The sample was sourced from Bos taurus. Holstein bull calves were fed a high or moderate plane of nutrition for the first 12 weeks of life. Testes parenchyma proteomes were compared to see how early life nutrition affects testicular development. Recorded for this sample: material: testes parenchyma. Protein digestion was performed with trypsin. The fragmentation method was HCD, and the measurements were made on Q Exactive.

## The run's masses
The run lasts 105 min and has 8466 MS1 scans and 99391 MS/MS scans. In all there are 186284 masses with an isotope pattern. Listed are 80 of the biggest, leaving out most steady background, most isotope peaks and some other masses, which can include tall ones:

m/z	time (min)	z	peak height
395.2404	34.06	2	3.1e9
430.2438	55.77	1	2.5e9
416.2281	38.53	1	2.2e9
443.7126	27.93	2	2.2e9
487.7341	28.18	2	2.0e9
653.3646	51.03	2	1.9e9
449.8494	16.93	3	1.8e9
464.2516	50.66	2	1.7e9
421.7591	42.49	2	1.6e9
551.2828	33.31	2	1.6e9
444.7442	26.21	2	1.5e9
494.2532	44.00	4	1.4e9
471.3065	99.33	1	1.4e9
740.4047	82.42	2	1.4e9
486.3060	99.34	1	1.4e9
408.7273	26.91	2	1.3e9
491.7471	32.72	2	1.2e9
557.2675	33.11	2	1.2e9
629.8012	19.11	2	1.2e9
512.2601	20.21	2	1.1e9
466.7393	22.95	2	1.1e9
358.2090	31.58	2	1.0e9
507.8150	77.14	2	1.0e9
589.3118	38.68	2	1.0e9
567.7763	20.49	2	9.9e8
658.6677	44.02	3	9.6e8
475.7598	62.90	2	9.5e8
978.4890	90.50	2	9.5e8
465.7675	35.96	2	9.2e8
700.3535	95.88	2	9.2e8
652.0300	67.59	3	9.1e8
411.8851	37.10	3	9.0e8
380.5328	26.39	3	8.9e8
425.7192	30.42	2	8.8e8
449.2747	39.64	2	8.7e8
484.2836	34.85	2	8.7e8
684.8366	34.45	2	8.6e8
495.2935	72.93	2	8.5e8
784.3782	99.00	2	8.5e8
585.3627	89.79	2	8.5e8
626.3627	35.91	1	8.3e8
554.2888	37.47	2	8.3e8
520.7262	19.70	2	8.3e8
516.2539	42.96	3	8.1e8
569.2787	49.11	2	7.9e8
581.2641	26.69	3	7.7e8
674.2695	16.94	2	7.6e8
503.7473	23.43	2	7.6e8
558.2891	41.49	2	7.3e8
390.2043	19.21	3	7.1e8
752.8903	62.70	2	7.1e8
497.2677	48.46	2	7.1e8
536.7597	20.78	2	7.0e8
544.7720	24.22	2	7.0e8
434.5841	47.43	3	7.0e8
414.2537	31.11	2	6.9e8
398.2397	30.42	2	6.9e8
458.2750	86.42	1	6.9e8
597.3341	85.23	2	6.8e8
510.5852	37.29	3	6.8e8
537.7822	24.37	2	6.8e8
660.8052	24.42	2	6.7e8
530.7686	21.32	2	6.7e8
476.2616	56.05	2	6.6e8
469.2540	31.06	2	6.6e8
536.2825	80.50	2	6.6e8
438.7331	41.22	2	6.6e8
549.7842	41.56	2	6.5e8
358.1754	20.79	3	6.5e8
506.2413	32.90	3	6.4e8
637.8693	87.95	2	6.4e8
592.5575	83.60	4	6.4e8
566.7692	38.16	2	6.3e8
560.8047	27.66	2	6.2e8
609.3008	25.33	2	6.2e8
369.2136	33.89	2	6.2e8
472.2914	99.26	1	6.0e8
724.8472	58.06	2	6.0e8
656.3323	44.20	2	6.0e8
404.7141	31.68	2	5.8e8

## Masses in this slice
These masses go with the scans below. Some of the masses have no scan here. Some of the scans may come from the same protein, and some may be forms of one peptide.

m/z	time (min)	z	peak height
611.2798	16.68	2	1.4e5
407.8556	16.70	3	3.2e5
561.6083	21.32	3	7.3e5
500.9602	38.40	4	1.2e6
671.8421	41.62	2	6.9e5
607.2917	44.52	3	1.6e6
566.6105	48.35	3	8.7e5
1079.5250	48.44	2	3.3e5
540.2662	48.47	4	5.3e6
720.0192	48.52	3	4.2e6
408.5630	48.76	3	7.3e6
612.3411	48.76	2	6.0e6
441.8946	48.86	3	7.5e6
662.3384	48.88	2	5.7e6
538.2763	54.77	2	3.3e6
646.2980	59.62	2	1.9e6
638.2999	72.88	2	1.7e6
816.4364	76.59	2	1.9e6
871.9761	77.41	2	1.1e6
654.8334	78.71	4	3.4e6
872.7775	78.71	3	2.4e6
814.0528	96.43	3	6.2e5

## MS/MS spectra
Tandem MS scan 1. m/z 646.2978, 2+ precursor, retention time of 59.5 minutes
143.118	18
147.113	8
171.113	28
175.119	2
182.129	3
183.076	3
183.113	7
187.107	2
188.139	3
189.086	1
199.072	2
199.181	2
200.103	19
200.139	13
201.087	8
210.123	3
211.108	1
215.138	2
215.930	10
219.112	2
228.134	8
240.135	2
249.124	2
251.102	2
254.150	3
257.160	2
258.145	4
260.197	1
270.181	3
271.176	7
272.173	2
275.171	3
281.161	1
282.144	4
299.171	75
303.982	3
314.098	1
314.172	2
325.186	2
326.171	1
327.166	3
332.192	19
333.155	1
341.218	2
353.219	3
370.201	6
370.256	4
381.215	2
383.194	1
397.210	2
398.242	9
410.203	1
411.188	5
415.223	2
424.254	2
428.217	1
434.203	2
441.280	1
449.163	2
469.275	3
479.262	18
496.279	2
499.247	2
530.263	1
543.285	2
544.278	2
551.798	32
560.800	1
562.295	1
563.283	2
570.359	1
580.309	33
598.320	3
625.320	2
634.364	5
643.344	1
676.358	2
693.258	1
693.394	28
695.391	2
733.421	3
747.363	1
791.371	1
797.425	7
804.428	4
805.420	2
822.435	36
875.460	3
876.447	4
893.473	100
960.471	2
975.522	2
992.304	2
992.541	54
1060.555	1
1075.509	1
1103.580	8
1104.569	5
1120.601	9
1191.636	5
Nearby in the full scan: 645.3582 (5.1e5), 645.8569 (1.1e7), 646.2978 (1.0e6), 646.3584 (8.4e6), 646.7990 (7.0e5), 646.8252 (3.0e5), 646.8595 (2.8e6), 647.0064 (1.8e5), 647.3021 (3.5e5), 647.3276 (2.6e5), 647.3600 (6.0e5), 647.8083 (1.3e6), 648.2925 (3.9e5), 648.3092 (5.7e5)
Matched peaks:
y1 147.113
y2 260.197
y5 634.364
y6 797.425
y7 960.471
y8 1075.509
y5-CH4SO 570.359
y6-CH4SO 733.421
b2-H2O 199.072
b3-H2O 314.098
a2 189.086
First choice: ESDYYNM[Oxidation]LLK - 90%
Protein: AP-1 complex subunit beta-1 (AP2B1, Q08DS7)
Further peaks fit a co-eluting peptide: VAQVAEITFGQK (2+), giving b2 171.113, y2 275.171, b3 299.171, y3 332.192, b4 398.242, b5 469.275, y4 479.262, y5 580.309, b6 598.320, y6 693.394, y7 822.435, y8 893.473, y9 992.541, y10 1120.601, y11 1191.636

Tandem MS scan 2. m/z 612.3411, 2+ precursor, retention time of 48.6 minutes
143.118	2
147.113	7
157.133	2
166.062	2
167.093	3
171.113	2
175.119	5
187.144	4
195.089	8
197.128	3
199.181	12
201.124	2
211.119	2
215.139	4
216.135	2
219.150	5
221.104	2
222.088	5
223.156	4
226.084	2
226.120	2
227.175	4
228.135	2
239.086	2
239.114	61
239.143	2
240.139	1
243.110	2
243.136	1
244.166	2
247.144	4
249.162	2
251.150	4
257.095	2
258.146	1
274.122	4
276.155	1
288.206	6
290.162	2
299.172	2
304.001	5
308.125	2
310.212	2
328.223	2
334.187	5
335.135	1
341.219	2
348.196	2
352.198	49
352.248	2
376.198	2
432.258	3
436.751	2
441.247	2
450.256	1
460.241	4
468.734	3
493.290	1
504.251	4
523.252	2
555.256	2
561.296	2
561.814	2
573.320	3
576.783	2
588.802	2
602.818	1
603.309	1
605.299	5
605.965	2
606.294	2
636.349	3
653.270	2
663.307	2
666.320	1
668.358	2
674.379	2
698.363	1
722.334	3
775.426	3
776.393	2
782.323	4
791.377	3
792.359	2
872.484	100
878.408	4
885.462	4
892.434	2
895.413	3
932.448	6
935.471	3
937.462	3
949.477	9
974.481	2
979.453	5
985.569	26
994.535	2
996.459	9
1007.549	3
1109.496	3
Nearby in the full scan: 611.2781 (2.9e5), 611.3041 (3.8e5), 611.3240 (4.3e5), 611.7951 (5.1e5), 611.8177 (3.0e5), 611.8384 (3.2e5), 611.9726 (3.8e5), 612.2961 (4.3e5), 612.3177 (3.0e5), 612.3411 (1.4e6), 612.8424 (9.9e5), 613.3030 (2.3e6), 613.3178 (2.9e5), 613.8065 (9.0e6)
Matched peaks:
y1 175.119
y4 432.258
y5 561.296
y6 674.379
y7 775.426
y8 872.484
y8^2 436.751
y9 985.569
y9^2 493.290
y10^2 561.814
b2 239.114
b3 352.198
b2-H2O 221.104
b3-H2O 334.187
a2 211.119
internal AV-CO 143.118
internal AV 171.113
internal TI-CO 187.144
internal TI-H2O 197.128
internal TI 215.139
internal HL-CO 223.156
internal IE 243.136
internal HL 251.150
internal SAV 258.146
First choice: THLPTIESAVR - 99%
Protein: IKBKB interacting protein (IKBIP, A0AAA9RXF3)

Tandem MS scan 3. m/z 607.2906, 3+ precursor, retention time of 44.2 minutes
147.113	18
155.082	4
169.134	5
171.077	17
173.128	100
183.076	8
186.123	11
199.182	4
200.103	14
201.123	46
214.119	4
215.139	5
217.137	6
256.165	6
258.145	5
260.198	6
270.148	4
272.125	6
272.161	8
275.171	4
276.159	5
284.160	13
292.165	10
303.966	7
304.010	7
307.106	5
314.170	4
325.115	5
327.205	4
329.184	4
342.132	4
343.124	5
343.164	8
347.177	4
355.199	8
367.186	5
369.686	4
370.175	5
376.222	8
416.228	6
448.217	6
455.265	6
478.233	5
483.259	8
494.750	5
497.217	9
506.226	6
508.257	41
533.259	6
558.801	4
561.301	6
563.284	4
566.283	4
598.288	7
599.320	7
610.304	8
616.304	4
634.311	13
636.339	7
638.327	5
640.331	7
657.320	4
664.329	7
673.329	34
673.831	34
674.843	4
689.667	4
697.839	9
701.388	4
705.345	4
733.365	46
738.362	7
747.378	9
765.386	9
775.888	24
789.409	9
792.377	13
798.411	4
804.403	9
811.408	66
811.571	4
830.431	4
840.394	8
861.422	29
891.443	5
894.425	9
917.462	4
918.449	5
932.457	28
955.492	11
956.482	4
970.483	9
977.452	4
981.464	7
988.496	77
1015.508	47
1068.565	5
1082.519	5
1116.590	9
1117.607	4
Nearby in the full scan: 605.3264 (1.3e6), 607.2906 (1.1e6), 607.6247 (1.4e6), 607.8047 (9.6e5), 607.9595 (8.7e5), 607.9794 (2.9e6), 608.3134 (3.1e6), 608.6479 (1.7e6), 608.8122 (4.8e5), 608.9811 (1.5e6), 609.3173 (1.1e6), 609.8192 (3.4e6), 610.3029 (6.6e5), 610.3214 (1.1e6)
Matched peaks:
y1 147.113
y2 275.171
y3 376.222
y5 636.339
y6 765.386
y7 894.425
y8 981.464
y9 1082.519
b4 497.217
b5 610.304
b6 738.362
b6^2 369.686
y2-NH3 258.145
y6-CH4SO 701.388
y6-H2O 747.378
y7-CH4SO 830.431
y8-CH4SO 917.462
a2 217.137
First choice: IMHDIQTSEEM[Oxidation]LTQK - 90%
Protein: IKBKB interacting protein (IKBIP, A0AAA9RXF3)
Further peaks fit a co-eluting peptide: SLAGVDYKPVSATGAEEK (3+), giving b2 201.123, b3 272.161, y2 276.159, b4 329.184, y5 533.259, y7 705.345, y8 792.377, y9 891.443, y10 988.496, y11 1116.590

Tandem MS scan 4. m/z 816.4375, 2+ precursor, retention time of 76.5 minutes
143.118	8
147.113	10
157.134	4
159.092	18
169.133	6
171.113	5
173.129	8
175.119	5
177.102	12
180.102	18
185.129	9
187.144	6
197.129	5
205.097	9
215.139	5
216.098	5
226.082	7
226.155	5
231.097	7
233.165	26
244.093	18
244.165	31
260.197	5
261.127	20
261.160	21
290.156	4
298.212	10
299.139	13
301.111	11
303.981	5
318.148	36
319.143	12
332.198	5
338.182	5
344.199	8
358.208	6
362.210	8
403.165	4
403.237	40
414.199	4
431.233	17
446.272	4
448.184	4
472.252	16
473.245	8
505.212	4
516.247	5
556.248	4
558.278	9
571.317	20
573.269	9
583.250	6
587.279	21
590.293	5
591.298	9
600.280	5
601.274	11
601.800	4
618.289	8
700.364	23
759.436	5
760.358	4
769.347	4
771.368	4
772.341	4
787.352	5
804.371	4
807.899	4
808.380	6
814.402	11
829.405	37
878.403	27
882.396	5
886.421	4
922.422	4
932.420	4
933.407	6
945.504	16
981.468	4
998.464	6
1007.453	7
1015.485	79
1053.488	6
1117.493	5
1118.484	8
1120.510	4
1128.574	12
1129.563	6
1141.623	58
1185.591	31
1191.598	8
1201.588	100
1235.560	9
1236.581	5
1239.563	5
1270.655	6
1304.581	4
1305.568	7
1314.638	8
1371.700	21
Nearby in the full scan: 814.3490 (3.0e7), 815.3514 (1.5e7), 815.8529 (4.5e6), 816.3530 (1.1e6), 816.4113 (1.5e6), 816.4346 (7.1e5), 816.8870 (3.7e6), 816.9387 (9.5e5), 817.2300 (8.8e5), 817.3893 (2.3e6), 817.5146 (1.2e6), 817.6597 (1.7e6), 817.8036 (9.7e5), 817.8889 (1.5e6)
Matched peaks:
y1 175.119
y4 446.272
y7 759.436
y9 945.504
y11 1141.623
y11^2 571.317
y12 1270.655
y13 1371.700
b2 261.160
b3 362.210
b3-H2O 344.199
a2 233.165
First choice: FITEPVGEAEIGTLR - 99%
Protein: Cingulin (CGN, F1MYN2)
Further peaks fit a co-eluting peptide: GFNEGLWEIDNNPK (2+), giving y1 147.113, b2 205.097, y2 244.165, b3 319.143, y3 358.208, b4 448.184, y4 472.252, y5 587.279, b6 618.289, y6 700.364, b7 804.371, y7 829.405, b8 933.407, y8 1015.485, y9 1128.574, y10 1185.591, y11 1314.638

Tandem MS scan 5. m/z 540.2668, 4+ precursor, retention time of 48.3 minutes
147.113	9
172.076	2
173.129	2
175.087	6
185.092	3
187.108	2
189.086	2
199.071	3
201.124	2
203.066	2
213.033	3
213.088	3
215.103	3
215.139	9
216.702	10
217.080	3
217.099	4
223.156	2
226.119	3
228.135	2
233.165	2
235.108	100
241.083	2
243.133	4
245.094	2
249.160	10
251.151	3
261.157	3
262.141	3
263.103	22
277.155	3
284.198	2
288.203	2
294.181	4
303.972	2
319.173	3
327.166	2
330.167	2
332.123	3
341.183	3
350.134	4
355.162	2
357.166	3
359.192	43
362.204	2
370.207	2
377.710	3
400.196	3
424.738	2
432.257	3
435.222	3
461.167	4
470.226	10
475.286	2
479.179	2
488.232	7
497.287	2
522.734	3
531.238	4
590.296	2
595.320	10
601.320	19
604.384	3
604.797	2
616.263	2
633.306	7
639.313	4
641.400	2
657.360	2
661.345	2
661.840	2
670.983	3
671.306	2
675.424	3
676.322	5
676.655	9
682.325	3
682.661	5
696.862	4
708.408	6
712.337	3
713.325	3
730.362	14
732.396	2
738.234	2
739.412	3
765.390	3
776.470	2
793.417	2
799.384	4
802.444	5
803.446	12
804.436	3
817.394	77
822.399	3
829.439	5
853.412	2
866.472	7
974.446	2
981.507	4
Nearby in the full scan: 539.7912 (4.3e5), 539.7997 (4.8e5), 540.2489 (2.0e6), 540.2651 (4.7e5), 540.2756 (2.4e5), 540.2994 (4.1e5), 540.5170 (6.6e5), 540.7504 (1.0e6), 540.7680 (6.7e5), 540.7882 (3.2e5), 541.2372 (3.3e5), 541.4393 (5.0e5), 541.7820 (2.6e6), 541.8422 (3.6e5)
Matched peaks:
y1 147.113
y2 261.157
y3 362.204
y4 475.286
y10^2 604.797
y11^2 661.345
y12^2 696.862
y13^2 765.390
y16^3 639.313
y17^3 682.325
b2 243.133
b16^3 633.306
b17^3 671.306
a2 215.139
y17^3 iso1 682.661
First choice: LEEEQHALFARDEDLTNK - 90%
Protein: IKBKB interacting protein (IKBIP, A0AAA9RXF3)
Further peaks fit a co-eluting peptide: DFSELEPDK (2+), giving y2 262.141, b2 263.103, b3 350.134, y3 359.192, b4 479.179, y4 488.232, y5 601.320, y6 730.362, y7 817.394

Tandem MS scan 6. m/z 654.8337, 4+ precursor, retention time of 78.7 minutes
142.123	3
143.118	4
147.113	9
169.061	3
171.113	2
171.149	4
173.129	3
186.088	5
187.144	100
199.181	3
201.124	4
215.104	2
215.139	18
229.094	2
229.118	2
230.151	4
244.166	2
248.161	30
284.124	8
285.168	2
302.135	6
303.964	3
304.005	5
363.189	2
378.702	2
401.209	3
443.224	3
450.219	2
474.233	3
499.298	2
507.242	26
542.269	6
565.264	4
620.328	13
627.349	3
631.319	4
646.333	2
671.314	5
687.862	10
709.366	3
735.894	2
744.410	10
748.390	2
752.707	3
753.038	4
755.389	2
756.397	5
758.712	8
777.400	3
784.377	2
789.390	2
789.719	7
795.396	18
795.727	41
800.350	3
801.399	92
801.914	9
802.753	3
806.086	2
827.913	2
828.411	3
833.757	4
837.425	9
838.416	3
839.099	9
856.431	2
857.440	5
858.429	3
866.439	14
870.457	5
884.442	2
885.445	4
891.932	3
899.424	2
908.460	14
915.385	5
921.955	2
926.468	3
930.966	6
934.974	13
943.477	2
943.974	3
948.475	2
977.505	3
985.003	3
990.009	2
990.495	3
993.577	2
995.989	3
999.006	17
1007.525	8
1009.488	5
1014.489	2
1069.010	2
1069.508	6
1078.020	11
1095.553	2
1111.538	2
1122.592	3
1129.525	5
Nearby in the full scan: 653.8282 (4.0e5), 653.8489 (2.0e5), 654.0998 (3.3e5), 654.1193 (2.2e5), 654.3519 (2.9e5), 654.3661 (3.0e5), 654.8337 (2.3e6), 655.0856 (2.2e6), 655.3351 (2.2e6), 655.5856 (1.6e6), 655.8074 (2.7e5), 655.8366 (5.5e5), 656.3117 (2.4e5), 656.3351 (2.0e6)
Matched peaks:
y1 147.113
y2 248.161
y3 363.189
y4 450.219
y5 507.242
y6 620.328
y7 748.390
y11^2 631.319
y12^2 687.862
y13^2 744.410
y14^2 801.914
y15^2 866.439
y16^2 930.966
y19^3 758.712
y20^3 801.399
y21^3 839.099
b2 215.139
b4 499.298
b5 627.349
b6 756.397
b6^2 378.702
b7 885.445
b7^2 443.224
b8 1014.489
b9 1129.525
b9^2 565.264
b14^2 870.457
b15^2 934.974
b16^2 999.006
y2-H2O 230.151
y13-NH3^2 735.894
y15-H2O^2 857.440
y16-H2O^2 921.955
b15-NH3^2 926.468
b16-H2O^2 990.009
b16-NH3^2 990.495
a2 187.144
internal LG-CO 143.118
internal LG 171.113
internal DL-CO 201.124
internal DL 229.118
internal QR 285.168
internal QRQE 542.269
First choice: TIQRQEEEDLLRVEEQLGSDTK - 99%
Protein: IKBKB interacting protein (IKBIP, A0AAA9RXF3)

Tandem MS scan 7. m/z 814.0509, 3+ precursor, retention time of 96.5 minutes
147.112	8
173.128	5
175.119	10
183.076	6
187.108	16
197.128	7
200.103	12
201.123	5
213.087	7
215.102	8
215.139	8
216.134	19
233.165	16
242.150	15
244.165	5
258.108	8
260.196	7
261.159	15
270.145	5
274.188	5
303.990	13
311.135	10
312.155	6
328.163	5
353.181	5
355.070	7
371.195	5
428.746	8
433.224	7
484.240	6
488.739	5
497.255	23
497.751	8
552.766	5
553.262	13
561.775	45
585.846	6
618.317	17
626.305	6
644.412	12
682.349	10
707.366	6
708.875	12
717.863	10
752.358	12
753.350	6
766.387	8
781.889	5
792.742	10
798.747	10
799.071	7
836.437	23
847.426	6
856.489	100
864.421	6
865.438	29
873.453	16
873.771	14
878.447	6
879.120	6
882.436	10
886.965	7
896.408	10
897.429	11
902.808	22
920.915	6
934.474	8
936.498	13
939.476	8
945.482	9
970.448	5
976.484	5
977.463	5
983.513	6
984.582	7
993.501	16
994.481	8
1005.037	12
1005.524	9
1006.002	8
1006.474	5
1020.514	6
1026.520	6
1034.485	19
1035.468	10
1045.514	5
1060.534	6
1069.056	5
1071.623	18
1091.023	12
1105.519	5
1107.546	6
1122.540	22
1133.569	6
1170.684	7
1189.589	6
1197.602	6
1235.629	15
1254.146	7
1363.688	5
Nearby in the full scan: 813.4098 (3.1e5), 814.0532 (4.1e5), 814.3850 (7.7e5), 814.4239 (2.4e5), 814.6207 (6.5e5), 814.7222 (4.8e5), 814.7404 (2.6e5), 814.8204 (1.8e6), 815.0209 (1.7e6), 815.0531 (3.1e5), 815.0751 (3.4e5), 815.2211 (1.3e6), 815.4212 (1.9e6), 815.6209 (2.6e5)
Matched peaks:
y1 147.112
y2 260.196
y15^2 896.408
b2 215.102
y15-CH4SO^2 864.421
b5-H2O 484.240
a2 187.108
First choice: DVSSLFPDVVNC[Carbamidomethyl]M[Oxidation]QTDNLELK - 90%
Protein: AP-1 complex subunit beta-1 (AP2B1, Q08DS7)
Further peaks fit a co-eluting peptide: KLHDEEIQELQAQIQEQHVQIDMDVSKPDLTAALR (5+), giving y1 175.119, y6 644.412, b6 752.358, y8 856.489, b7 865.438, y9 984.582, b8 993.501, b9 1122.540, y11 1170.684, b10 1235.629, b11 1363.688

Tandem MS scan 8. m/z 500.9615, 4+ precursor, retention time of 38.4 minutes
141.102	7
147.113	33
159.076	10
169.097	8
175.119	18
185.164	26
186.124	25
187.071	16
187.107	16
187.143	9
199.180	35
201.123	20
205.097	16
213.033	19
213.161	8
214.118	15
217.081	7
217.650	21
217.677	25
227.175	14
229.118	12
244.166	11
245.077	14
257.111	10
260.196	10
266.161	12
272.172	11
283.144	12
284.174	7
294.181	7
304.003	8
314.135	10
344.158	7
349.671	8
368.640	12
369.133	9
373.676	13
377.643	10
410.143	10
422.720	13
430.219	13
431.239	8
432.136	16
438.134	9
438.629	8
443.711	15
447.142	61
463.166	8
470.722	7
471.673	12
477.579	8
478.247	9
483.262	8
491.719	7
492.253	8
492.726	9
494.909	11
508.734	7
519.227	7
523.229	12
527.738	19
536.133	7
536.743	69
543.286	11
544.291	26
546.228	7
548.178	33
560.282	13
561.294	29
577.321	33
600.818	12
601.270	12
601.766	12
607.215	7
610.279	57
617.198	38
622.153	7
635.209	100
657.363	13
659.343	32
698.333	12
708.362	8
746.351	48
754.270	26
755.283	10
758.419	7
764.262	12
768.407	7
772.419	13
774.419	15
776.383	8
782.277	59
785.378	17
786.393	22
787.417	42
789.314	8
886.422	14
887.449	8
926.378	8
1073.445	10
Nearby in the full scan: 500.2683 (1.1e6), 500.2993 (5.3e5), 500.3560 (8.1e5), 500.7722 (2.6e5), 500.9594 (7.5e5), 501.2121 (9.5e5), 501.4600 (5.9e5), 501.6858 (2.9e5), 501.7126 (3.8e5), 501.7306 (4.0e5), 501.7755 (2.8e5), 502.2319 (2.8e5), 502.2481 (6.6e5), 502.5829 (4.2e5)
Matched peaks:
y1 147.113
y2 284.174
y5 698.333
y5^2 349.671
y7 886.422
y7^2 443.711
y9^2 536.743
y10^2 610.279
b3^2 217.081
b4 548.178
b5 635.209
b6 782.277
y2-H2O 266.161
y9-H2O^2 527.738
y10-H2O^2 601.270
y10-NH3^2 601.766
b5-H2O 617.198
b6-H2O 764.262
a5 607.215
First choice: C[Carbamidomethyl]R[Deamidated]DDSFFGETSHNYHK - 50%
Protein: Matrin 3 (MATR3, A0AAA9TE63), if the peptide is right

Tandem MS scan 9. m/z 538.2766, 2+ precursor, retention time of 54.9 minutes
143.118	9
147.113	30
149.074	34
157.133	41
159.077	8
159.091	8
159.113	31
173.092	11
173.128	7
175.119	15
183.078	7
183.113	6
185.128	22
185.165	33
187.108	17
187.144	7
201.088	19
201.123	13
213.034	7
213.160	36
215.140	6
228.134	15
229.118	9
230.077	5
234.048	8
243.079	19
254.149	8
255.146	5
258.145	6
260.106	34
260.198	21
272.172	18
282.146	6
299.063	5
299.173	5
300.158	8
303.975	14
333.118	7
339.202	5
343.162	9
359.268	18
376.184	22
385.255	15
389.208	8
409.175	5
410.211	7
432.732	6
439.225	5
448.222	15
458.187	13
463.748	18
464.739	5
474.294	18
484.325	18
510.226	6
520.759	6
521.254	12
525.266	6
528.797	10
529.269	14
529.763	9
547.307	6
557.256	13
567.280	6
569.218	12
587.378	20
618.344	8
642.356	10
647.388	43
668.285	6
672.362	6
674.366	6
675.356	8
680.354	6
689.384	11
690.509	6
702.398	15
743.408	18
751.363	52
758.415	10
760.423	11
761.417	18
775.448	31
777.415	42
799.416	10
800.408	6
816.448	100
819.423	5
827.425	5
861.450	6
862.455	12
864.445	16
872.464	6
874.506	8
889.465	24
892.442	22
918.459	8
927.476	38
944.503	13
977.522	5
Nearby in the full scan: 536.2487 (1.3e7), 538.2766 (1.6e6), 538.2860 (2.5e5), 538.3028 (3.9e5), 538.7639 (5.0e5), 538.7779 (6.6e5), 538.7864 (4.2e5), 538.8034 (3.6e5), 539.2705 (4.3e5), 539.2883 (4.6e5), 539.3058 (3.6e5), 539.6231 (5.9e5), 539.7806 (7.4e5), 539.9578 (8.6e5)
Matched peaks:
y1 147.113
y2 260.198
y3 359.268
y4 474.294
y5 587.378
y6 702.398
y7 816.448
y8 944.503
b2 260.106
y7-NH3 799.416
y8-NH3 927.476
y8-H2O^2 463.748
b2-NH3 243.079
p-H2O^2 529.269
p-NH3^2 529.763
internal NDL 343.162
internal NDLD 458.187
First choice: MQNDLDVLK - 99%
Protein: IKBKB interacting protein (IKBIP, A0AAA9RXF3)

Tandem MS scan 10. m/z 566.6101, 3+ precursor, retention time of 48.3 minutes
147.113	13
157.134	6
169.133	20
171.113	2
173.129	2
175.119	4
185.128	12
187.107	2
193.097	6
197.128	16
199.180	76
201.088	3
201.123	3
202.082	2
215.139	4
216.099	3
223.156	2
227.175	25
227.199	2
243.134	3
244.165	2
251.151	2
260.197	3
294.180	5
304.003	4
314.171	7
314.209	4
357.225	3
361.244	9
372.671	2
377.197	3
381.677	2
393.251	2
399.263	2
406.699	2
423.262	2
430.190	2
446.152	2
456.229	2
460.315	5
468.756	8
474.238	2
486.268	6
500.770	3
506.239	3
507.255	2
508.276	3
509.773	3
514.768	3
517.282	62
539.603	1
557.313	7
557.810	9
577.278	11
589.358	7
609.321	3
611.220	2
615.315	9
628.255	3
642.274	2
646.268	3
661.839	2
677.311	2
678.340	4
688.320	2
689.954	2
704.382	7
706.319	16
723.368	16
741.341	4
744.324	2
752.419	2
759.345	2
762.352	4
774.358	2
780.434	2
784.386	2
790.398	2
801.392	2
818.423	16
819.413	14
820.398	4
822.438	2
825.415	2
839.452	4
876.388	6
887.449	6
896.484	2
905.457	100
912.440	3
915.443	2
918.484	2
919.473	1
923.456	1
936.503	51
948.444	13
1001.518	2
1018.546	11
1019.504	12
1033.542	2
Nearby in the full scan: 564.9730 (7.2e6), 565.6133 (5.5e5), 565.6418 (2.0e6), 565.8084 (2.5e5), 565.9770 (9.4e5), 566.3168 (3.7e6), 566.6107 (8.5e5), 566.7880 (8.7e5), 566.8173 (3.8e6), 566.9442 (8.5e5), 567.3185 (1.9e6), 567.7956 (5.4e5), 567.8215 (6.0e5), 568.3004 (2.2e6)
Matched peaks:
y1 147.113
y2 294.180
y3 393.251
y3^2 197.128
y4 508.276
y5 609.321
y6 723.368
y7 822.438
b3 357.225
b4 486.268
b5 615.315
b6 762.352
b6^2 381.677
b7 876.388
b6-H2O^2 372.671
b7-NH3^2 430.190
First choice: RSLEEM[Oxidation]NVNTDVFK - 90%
Protein: IKBKB interacting protein (IKBIP, A0AAA9RXF3)
Further peaks fit a co-eluting peptide: LLSNDEVTIK (2+), giving b2 227.175, y2 260.197, b3 314.209, y3 361.244, y4 460.315, y5 589.358, y6 704.382, y7 818.423, y8 905.457, y9 1018.546

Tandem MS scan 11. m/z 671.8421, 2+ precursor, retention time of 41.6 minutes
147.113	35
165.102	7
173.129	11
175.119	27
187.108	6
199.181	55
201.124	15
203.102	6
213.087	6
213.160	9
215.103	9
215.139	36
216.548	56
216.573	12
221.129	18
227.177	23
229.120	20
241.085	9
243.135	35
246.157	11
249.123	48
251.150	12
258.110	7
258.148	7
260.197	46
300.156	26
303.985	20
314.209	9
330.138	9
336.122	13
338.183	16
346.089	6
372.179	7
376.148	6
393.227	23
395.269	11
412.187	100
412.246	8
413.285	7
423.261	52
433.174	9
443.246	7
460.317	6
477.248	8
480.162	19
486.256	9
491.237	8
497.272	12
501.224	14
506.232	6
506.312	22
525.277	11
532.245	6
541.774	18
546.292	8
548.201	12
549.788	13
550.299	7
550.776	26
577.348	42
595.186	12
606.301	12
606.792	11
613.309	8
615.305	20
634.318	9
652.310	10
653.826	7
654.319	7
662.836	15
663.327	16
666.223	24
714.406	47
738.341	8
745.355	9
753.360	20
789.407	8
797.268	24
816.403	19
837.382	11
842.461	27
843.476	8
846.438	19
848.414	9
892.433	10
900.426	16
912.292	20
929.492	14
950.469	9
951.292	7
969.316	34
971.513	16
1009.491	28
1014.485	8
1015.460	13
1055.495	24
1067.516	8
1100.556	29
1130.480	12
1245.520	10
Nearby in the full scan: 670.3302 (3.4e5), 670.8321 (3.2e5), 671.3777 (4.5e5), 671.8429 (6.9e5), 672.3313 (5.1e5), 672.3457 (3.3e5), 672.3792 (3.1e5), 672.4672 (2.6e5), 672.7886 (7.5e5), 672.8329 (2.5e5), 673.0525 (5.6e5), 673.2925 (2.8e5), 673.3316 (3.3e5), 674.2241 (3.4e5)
Matched peaks:
y1 175.119
y2 246.157
y3 393.227
y4 506.312
y5 577.348
y6 714.406
y7 842.461
y8 971.513
y8^2 486.256
y9 1100.556
y9^2 550.776
y10^2 615.305
b2 243.135
b3 372.179
b4 501.224
b7 837.382
b8 950.469
y8-H2O^2 477.248
y9-H2O^2 541.774
y10-H2O^2 606.301
y10-NH3^2 606.792
a2 215.139
p-H2O^2 662.836
p-NH3^2 663.327
First choice: LEEEQHALFAR - 99%
Protein: IKBKB interacting protein (IKBIP, A0AAA9RXF3)
Further peaks fit a co-eluting peptide: VDDDFTAQDYR (2+), giving b2 215.103, y2 338.183, y5 652.310, y6 753.360, y7 900.426, y9 1130.480

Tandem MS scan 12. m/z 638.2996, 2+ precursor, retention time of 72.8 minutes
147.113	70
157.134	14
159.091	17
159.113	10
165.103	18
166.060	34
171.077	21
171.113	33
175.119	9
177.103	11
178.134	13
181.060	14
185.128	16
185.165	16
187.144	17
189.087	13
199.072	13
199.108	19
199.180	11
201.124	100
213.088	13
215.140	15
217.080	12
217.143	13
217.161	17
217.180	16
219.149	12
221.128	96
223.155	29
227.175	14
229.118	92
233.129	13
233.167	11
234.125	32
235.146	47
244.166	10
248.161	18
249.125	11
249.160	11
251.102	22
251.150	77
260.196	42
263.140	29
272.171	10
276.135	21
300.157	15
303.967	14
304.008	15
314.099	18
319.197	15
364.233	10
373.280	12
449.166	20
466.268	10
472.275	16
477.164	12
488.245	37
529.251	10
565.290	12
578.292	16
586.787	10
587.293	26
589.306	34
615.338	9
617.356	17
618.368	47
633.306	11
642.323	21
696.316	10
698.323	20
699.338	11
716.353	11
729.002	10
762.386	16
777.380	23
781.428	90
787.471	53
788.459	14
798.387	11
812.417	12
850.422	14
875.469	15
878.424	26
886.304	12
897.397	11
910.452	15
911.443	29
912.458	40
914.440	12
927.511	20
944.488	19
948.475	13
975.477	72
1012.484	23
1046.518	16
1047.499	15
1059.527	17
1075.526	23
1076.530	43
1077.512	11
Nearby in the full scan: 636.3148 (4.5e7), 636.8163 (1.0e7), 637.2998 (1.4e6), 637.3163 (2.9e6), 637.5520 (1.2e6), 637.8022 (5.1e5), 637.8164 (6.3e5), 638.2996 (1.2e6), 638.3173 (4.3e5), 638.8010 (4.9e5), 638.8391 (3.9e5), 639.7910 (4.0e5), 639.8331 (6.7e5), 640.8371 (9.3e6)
Against scan 1, the neutral mass is about 16.00 Da lighter. Recurring here: that scan's y1 and y2. Moved by the same mass: scan 1's y5 to 618.368, y6 to 781.428, y7 to 944.488, y8 to 1059.527.
Matched peaks:
y1 147.113
y2 260.196
y3 373.280
y5 618.368
y6 781.428
y7 944.488
y8 1059.527
b2 217.080
b2-H2O 199.072
b3-H2O 314.099
b4-H2O 477.164
a2 189.087
First choice: ESDYYNMLLK - 99%
Protein: AP-1 complex subunit beta-1 (AP2B1, Q08DS7)
Further peaks fit a co-eluting peptide: DLAPTWEDLSK (2+), giving b2 229.118, b3 300.157, y6 777.380, y7 878.424, y8 975.477, y9 1046.518

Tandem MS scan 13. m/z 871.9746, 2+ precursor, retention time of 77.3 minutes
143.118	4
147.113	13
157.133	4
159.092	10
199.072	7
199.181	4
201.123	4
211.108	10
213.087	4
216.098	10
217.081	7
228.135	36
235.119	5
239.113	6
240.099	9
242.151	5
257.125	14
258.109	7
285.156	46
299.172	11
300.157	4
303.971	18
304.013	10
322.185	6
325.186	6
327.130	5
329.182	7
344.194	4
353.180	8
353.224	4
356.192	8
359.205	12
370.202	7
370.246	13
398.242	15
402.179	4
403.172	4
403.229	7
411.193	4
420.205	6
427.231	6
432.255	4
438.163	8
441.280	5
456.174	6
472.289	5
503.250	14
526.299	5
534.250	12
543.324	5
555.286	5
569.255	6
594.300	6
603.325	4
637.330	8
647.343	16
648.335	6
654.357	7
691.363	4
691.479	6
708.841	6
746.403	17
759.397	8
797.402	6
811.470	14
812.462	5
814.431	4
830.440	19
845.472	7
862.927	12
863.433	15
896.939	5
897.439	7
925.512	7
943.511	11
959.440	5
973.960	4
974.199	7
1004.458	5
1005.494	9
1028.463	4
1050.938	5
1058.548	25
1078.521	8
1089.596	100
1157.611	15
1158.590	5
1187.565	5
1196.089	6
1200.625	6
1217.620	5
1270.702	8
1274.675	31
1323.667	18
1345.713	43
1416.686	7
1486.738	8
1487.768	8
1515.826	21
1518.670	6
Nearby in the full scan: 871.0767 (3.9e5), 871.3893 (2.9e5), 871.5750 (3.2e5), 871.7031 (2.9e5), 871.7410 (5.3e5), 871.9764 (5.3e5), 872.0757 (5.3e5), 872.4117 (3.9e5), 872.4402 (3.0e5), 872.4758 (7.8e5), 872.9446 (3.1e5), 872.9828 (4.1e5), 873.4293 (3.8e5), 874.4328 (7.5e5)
Matched peaks:
y1 147.113
y4 420.205
y5 534.250
y6 647.343
y7 746.403
y8 845.472
y10 1089.596
y12 1274.675
y13 1345.713
y15 1515.826
b2 228.135
b3 285.156
b4 398.242
b6 526.299
b7 654.357
y11-NH3 1200.625
b2-NH3 211.108
b7-NH3 637.330
a4 370.246
internal GIA 242.151
internal AGQ 257.125
internal QGI 299.172
First choice: VQGIAGQPFVVLNSGEK - 99%
Protein: Cingulin (CGN, F1MYN2)

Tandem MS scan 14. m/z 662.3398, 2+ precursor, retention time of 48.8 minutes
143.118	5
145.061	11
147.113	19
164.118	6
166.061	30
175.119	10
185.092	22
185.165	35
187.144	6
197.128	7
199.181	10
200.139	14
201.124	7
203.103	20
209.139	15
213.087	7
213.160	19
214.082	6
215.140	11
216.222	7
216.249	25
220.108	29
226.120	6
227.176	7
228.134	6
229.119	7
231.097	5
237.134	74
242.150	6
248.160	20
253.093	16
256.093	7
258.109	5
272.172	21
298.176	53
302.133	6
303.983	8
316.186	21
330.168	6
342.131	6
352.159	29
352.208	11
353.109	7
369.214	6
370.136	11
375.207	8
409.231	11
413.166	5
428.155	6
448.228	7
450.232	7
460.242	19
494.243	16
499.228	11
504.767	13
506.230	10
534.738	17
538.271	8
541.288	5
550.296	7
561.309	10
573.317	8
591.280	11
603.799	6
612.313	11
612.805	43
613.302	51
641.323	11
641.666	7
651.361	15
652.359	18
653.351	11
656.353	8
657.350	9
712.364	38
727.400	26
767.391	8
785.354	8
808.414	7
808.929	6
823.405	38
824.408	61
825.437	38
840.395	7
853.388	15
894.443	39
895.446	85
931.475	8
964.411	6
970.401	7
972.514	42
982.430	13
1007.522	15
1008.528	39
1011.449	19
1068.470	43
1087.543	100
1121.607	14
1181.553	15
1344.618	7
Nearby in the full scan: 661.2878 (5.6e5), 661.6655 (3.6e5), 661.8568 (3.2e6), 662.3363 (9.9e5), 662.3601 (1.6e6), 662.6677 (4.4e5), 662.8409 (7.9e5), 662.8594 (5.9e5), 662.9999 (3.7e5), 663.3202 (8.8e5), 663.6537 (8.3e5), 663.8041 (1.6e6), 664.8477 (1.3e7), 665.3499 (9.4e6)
Matched peaks:
y1 175.119
y4 450.232
y5 613.302
y6 712.364
y7 825.437
y8 972.514
y9 1087.543
y10^2 612.805
b2 237.134
b3 352.159
b4 499.228
b5 612.313
y7-NH3 808.414
y10-H2O^2 603.799
a2 209.139
First choice: VHDFIVYSSTR - 99%
Protein: IKBKB interacting protein (IKBIP, A0AAA9RXF3)
Further peaks fit a co-eluting peptide: IVETEAYLGPEDEAAHSR (3+), giving b2 213.160, y5 541.288, y7 785.354, y9 1011.449, y10 1068.470, y11 1181.553, y12 1344.618

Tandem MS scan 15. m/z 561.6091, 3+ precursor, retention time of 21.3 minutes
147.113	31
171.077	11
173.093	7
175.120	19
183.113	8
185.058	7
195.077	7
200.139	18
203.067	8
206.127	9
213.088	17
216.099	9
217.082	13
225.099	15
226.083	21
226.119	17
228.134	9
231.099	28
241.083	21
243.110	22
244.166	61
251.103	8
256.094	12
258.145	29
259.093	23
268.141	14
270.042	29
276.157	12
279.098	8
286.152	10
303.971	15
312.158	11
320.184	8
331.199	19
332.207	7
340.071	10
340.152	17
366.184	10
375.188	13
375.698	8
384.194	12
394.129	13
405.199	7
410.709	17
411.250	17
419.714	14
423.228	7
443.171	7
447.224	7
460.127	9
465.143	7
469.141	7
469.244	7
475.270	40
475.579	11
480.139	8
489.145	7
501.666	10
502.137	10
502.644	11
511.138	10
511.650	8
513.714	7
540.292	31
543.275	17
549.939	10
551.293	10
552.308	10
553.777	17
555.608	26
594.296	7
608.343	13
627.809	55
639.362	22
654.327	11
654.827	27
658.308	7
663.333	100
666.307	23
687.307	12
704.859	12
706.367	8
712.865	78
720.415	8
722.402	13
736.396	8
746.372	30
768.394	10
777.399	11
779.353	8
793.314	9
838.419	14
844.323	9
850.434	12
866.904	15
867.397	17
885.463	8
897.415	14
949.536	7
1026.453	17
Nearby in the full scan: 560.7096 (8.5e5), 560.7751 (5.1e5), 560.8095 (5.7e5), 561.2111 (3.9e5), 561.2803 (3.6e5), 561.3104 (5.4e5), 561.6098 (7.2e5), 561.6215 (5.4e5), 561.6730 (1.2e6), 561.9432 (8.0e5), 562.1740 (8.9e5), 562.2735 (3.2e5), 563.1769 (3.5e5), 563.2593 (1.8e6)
Matched peaks:
y1 175.120
y3 411.250
y3^2 206.127
y4 540.292
y5 639.362
y5^2 320.184
y6 768.394
y10^2 627.809
y11^2 663.333
y12^2 712.865
y12^3 475.579
y13^2 777.399
b2 259.093
y6-H2O^2 375.698
y11-NH3^2 654.827
b2-H2O 241.083
b3-H2O 340.152
b6-H2O 654.327
b8-H2O 897.415
b9-H2O 1026.453
a2 231.099
p-H2O^3 555.608
internal VAS 258.145
First choice: EEVASRDQEVEHVR - 99%
Protein: Cingulin (CGN, F1MYN2)

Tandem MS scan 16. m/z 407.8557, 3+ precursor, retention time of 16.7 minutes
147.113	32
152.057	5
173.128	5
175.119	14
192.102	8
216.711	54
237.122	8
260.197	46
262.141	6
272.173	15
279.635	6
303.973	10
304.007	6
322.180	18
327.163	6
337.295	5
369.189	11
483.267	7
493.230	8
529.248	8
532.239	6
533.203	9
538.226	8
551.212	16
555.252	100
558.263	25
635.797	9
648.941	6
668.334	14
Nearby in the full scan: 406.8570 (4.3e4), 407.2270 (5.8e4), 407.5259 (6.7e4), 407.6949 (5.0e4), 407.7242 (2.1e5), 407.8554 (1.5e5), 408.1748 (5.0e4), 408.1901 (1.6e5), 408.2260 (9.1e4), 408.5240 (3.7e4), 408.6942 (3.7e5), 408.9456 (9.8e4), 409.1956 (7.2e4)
Matched peaks:
y1 147.113
y2 262.141
y4 551.212
y8^2 532.239
b5 558.263
b5^2 279.635
b9^2 538.226
y4-H2O 533.203
First choice: SARQDLEC[Carbamidomethyl]DK - 99%
Protein: Cingulin (CGN, F1MYN2)

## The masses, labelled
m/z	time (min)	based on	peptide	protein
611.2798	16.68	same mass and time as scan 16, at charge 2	SARQDLEC[Carbamidomethyl]DK	CGN
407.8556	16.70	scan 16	SARQDLEC[Carbamidomethyl]DK	CGN
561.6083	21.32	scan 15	EEVASRDQEVEHVR	CGN
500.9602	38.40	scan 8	C[Carbamidomethyl]R[Deamidated]DDSFFGETSHNYHK (only a guess)	MATR3, if the peptide is right
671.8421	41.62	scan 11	LEEEQHALFAR	IKBIP
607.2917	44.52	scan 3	IMHDIQTSEEM[Oxidation]LTQK	IKBIP
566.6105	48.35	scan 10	RSLEEM[Oxidation]NVNTDVFK	IKBIP
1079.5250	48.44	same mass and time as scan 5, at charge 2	LEEEQHALFARDEDLTNK	IKBIP
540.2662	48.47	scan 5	LEEEQHALFARDEDLTNK	IKBIP
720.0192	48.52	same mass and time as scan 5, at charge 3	LEEEQHALFARDEDLTNK	IKBIP
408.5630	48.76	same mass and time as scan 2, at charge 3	THLPTIESAVR	IKBIP
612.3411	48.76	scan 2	THLPTIESAVR	IKBIP
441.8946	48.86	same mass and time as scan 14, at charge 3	VHDFIVYSSTR	IKBIP
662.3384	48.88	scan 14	VHDFIVYSSTR	IKBIP
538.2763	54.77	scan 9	MQNDLDVLK	IKBIP
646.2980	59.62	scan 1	ESDYYNM[Oxidation]LLK	AP2B1
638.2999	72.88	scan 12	ESDYYNMLLK	AP2B1
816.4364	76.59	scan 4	FITEPVGEAEIGTLR	CGN
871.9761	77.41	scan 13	VQGIAGQPFVVLNSGEK	CGN
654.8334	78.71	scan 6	TIQRQEEEDLLRVEEQLGSDTK	IKBIP
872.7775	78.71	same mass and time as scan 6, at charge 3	TIQRQEEEDLLRVEEQLGSDTK	IKBIP
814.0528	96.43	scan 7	DVSSLFPDVVNC[Carbamidomethyl]M[Oxidation]QTDNLELK	AP2B1

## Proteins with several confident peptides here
- Scans 1, 7 and 12: 2 peptides of AP-1 complex subunit beta-1 (AP2B1, Q08DS7). These scans cover residues 46-66 and 273-282 of its 951 residues.
- Scans 2, 3, 5, 6, 9, 10, 11 and 14: 8 peptides of IKBKB interacting protein (IKBIP, A0AAA9RXF3). These scans cover residues 148-162, 179-192, 233-254, 259-276, 289-299, 355-363 and 366-376 of its 395 residues.
- Scans 4, 13, 15 and 16: 4 peptides of Cingulin (CGN, F1MYN2). These scans cover residues 37-51, 72-88, 515-528 and 1017-1026 of its 1209 residues.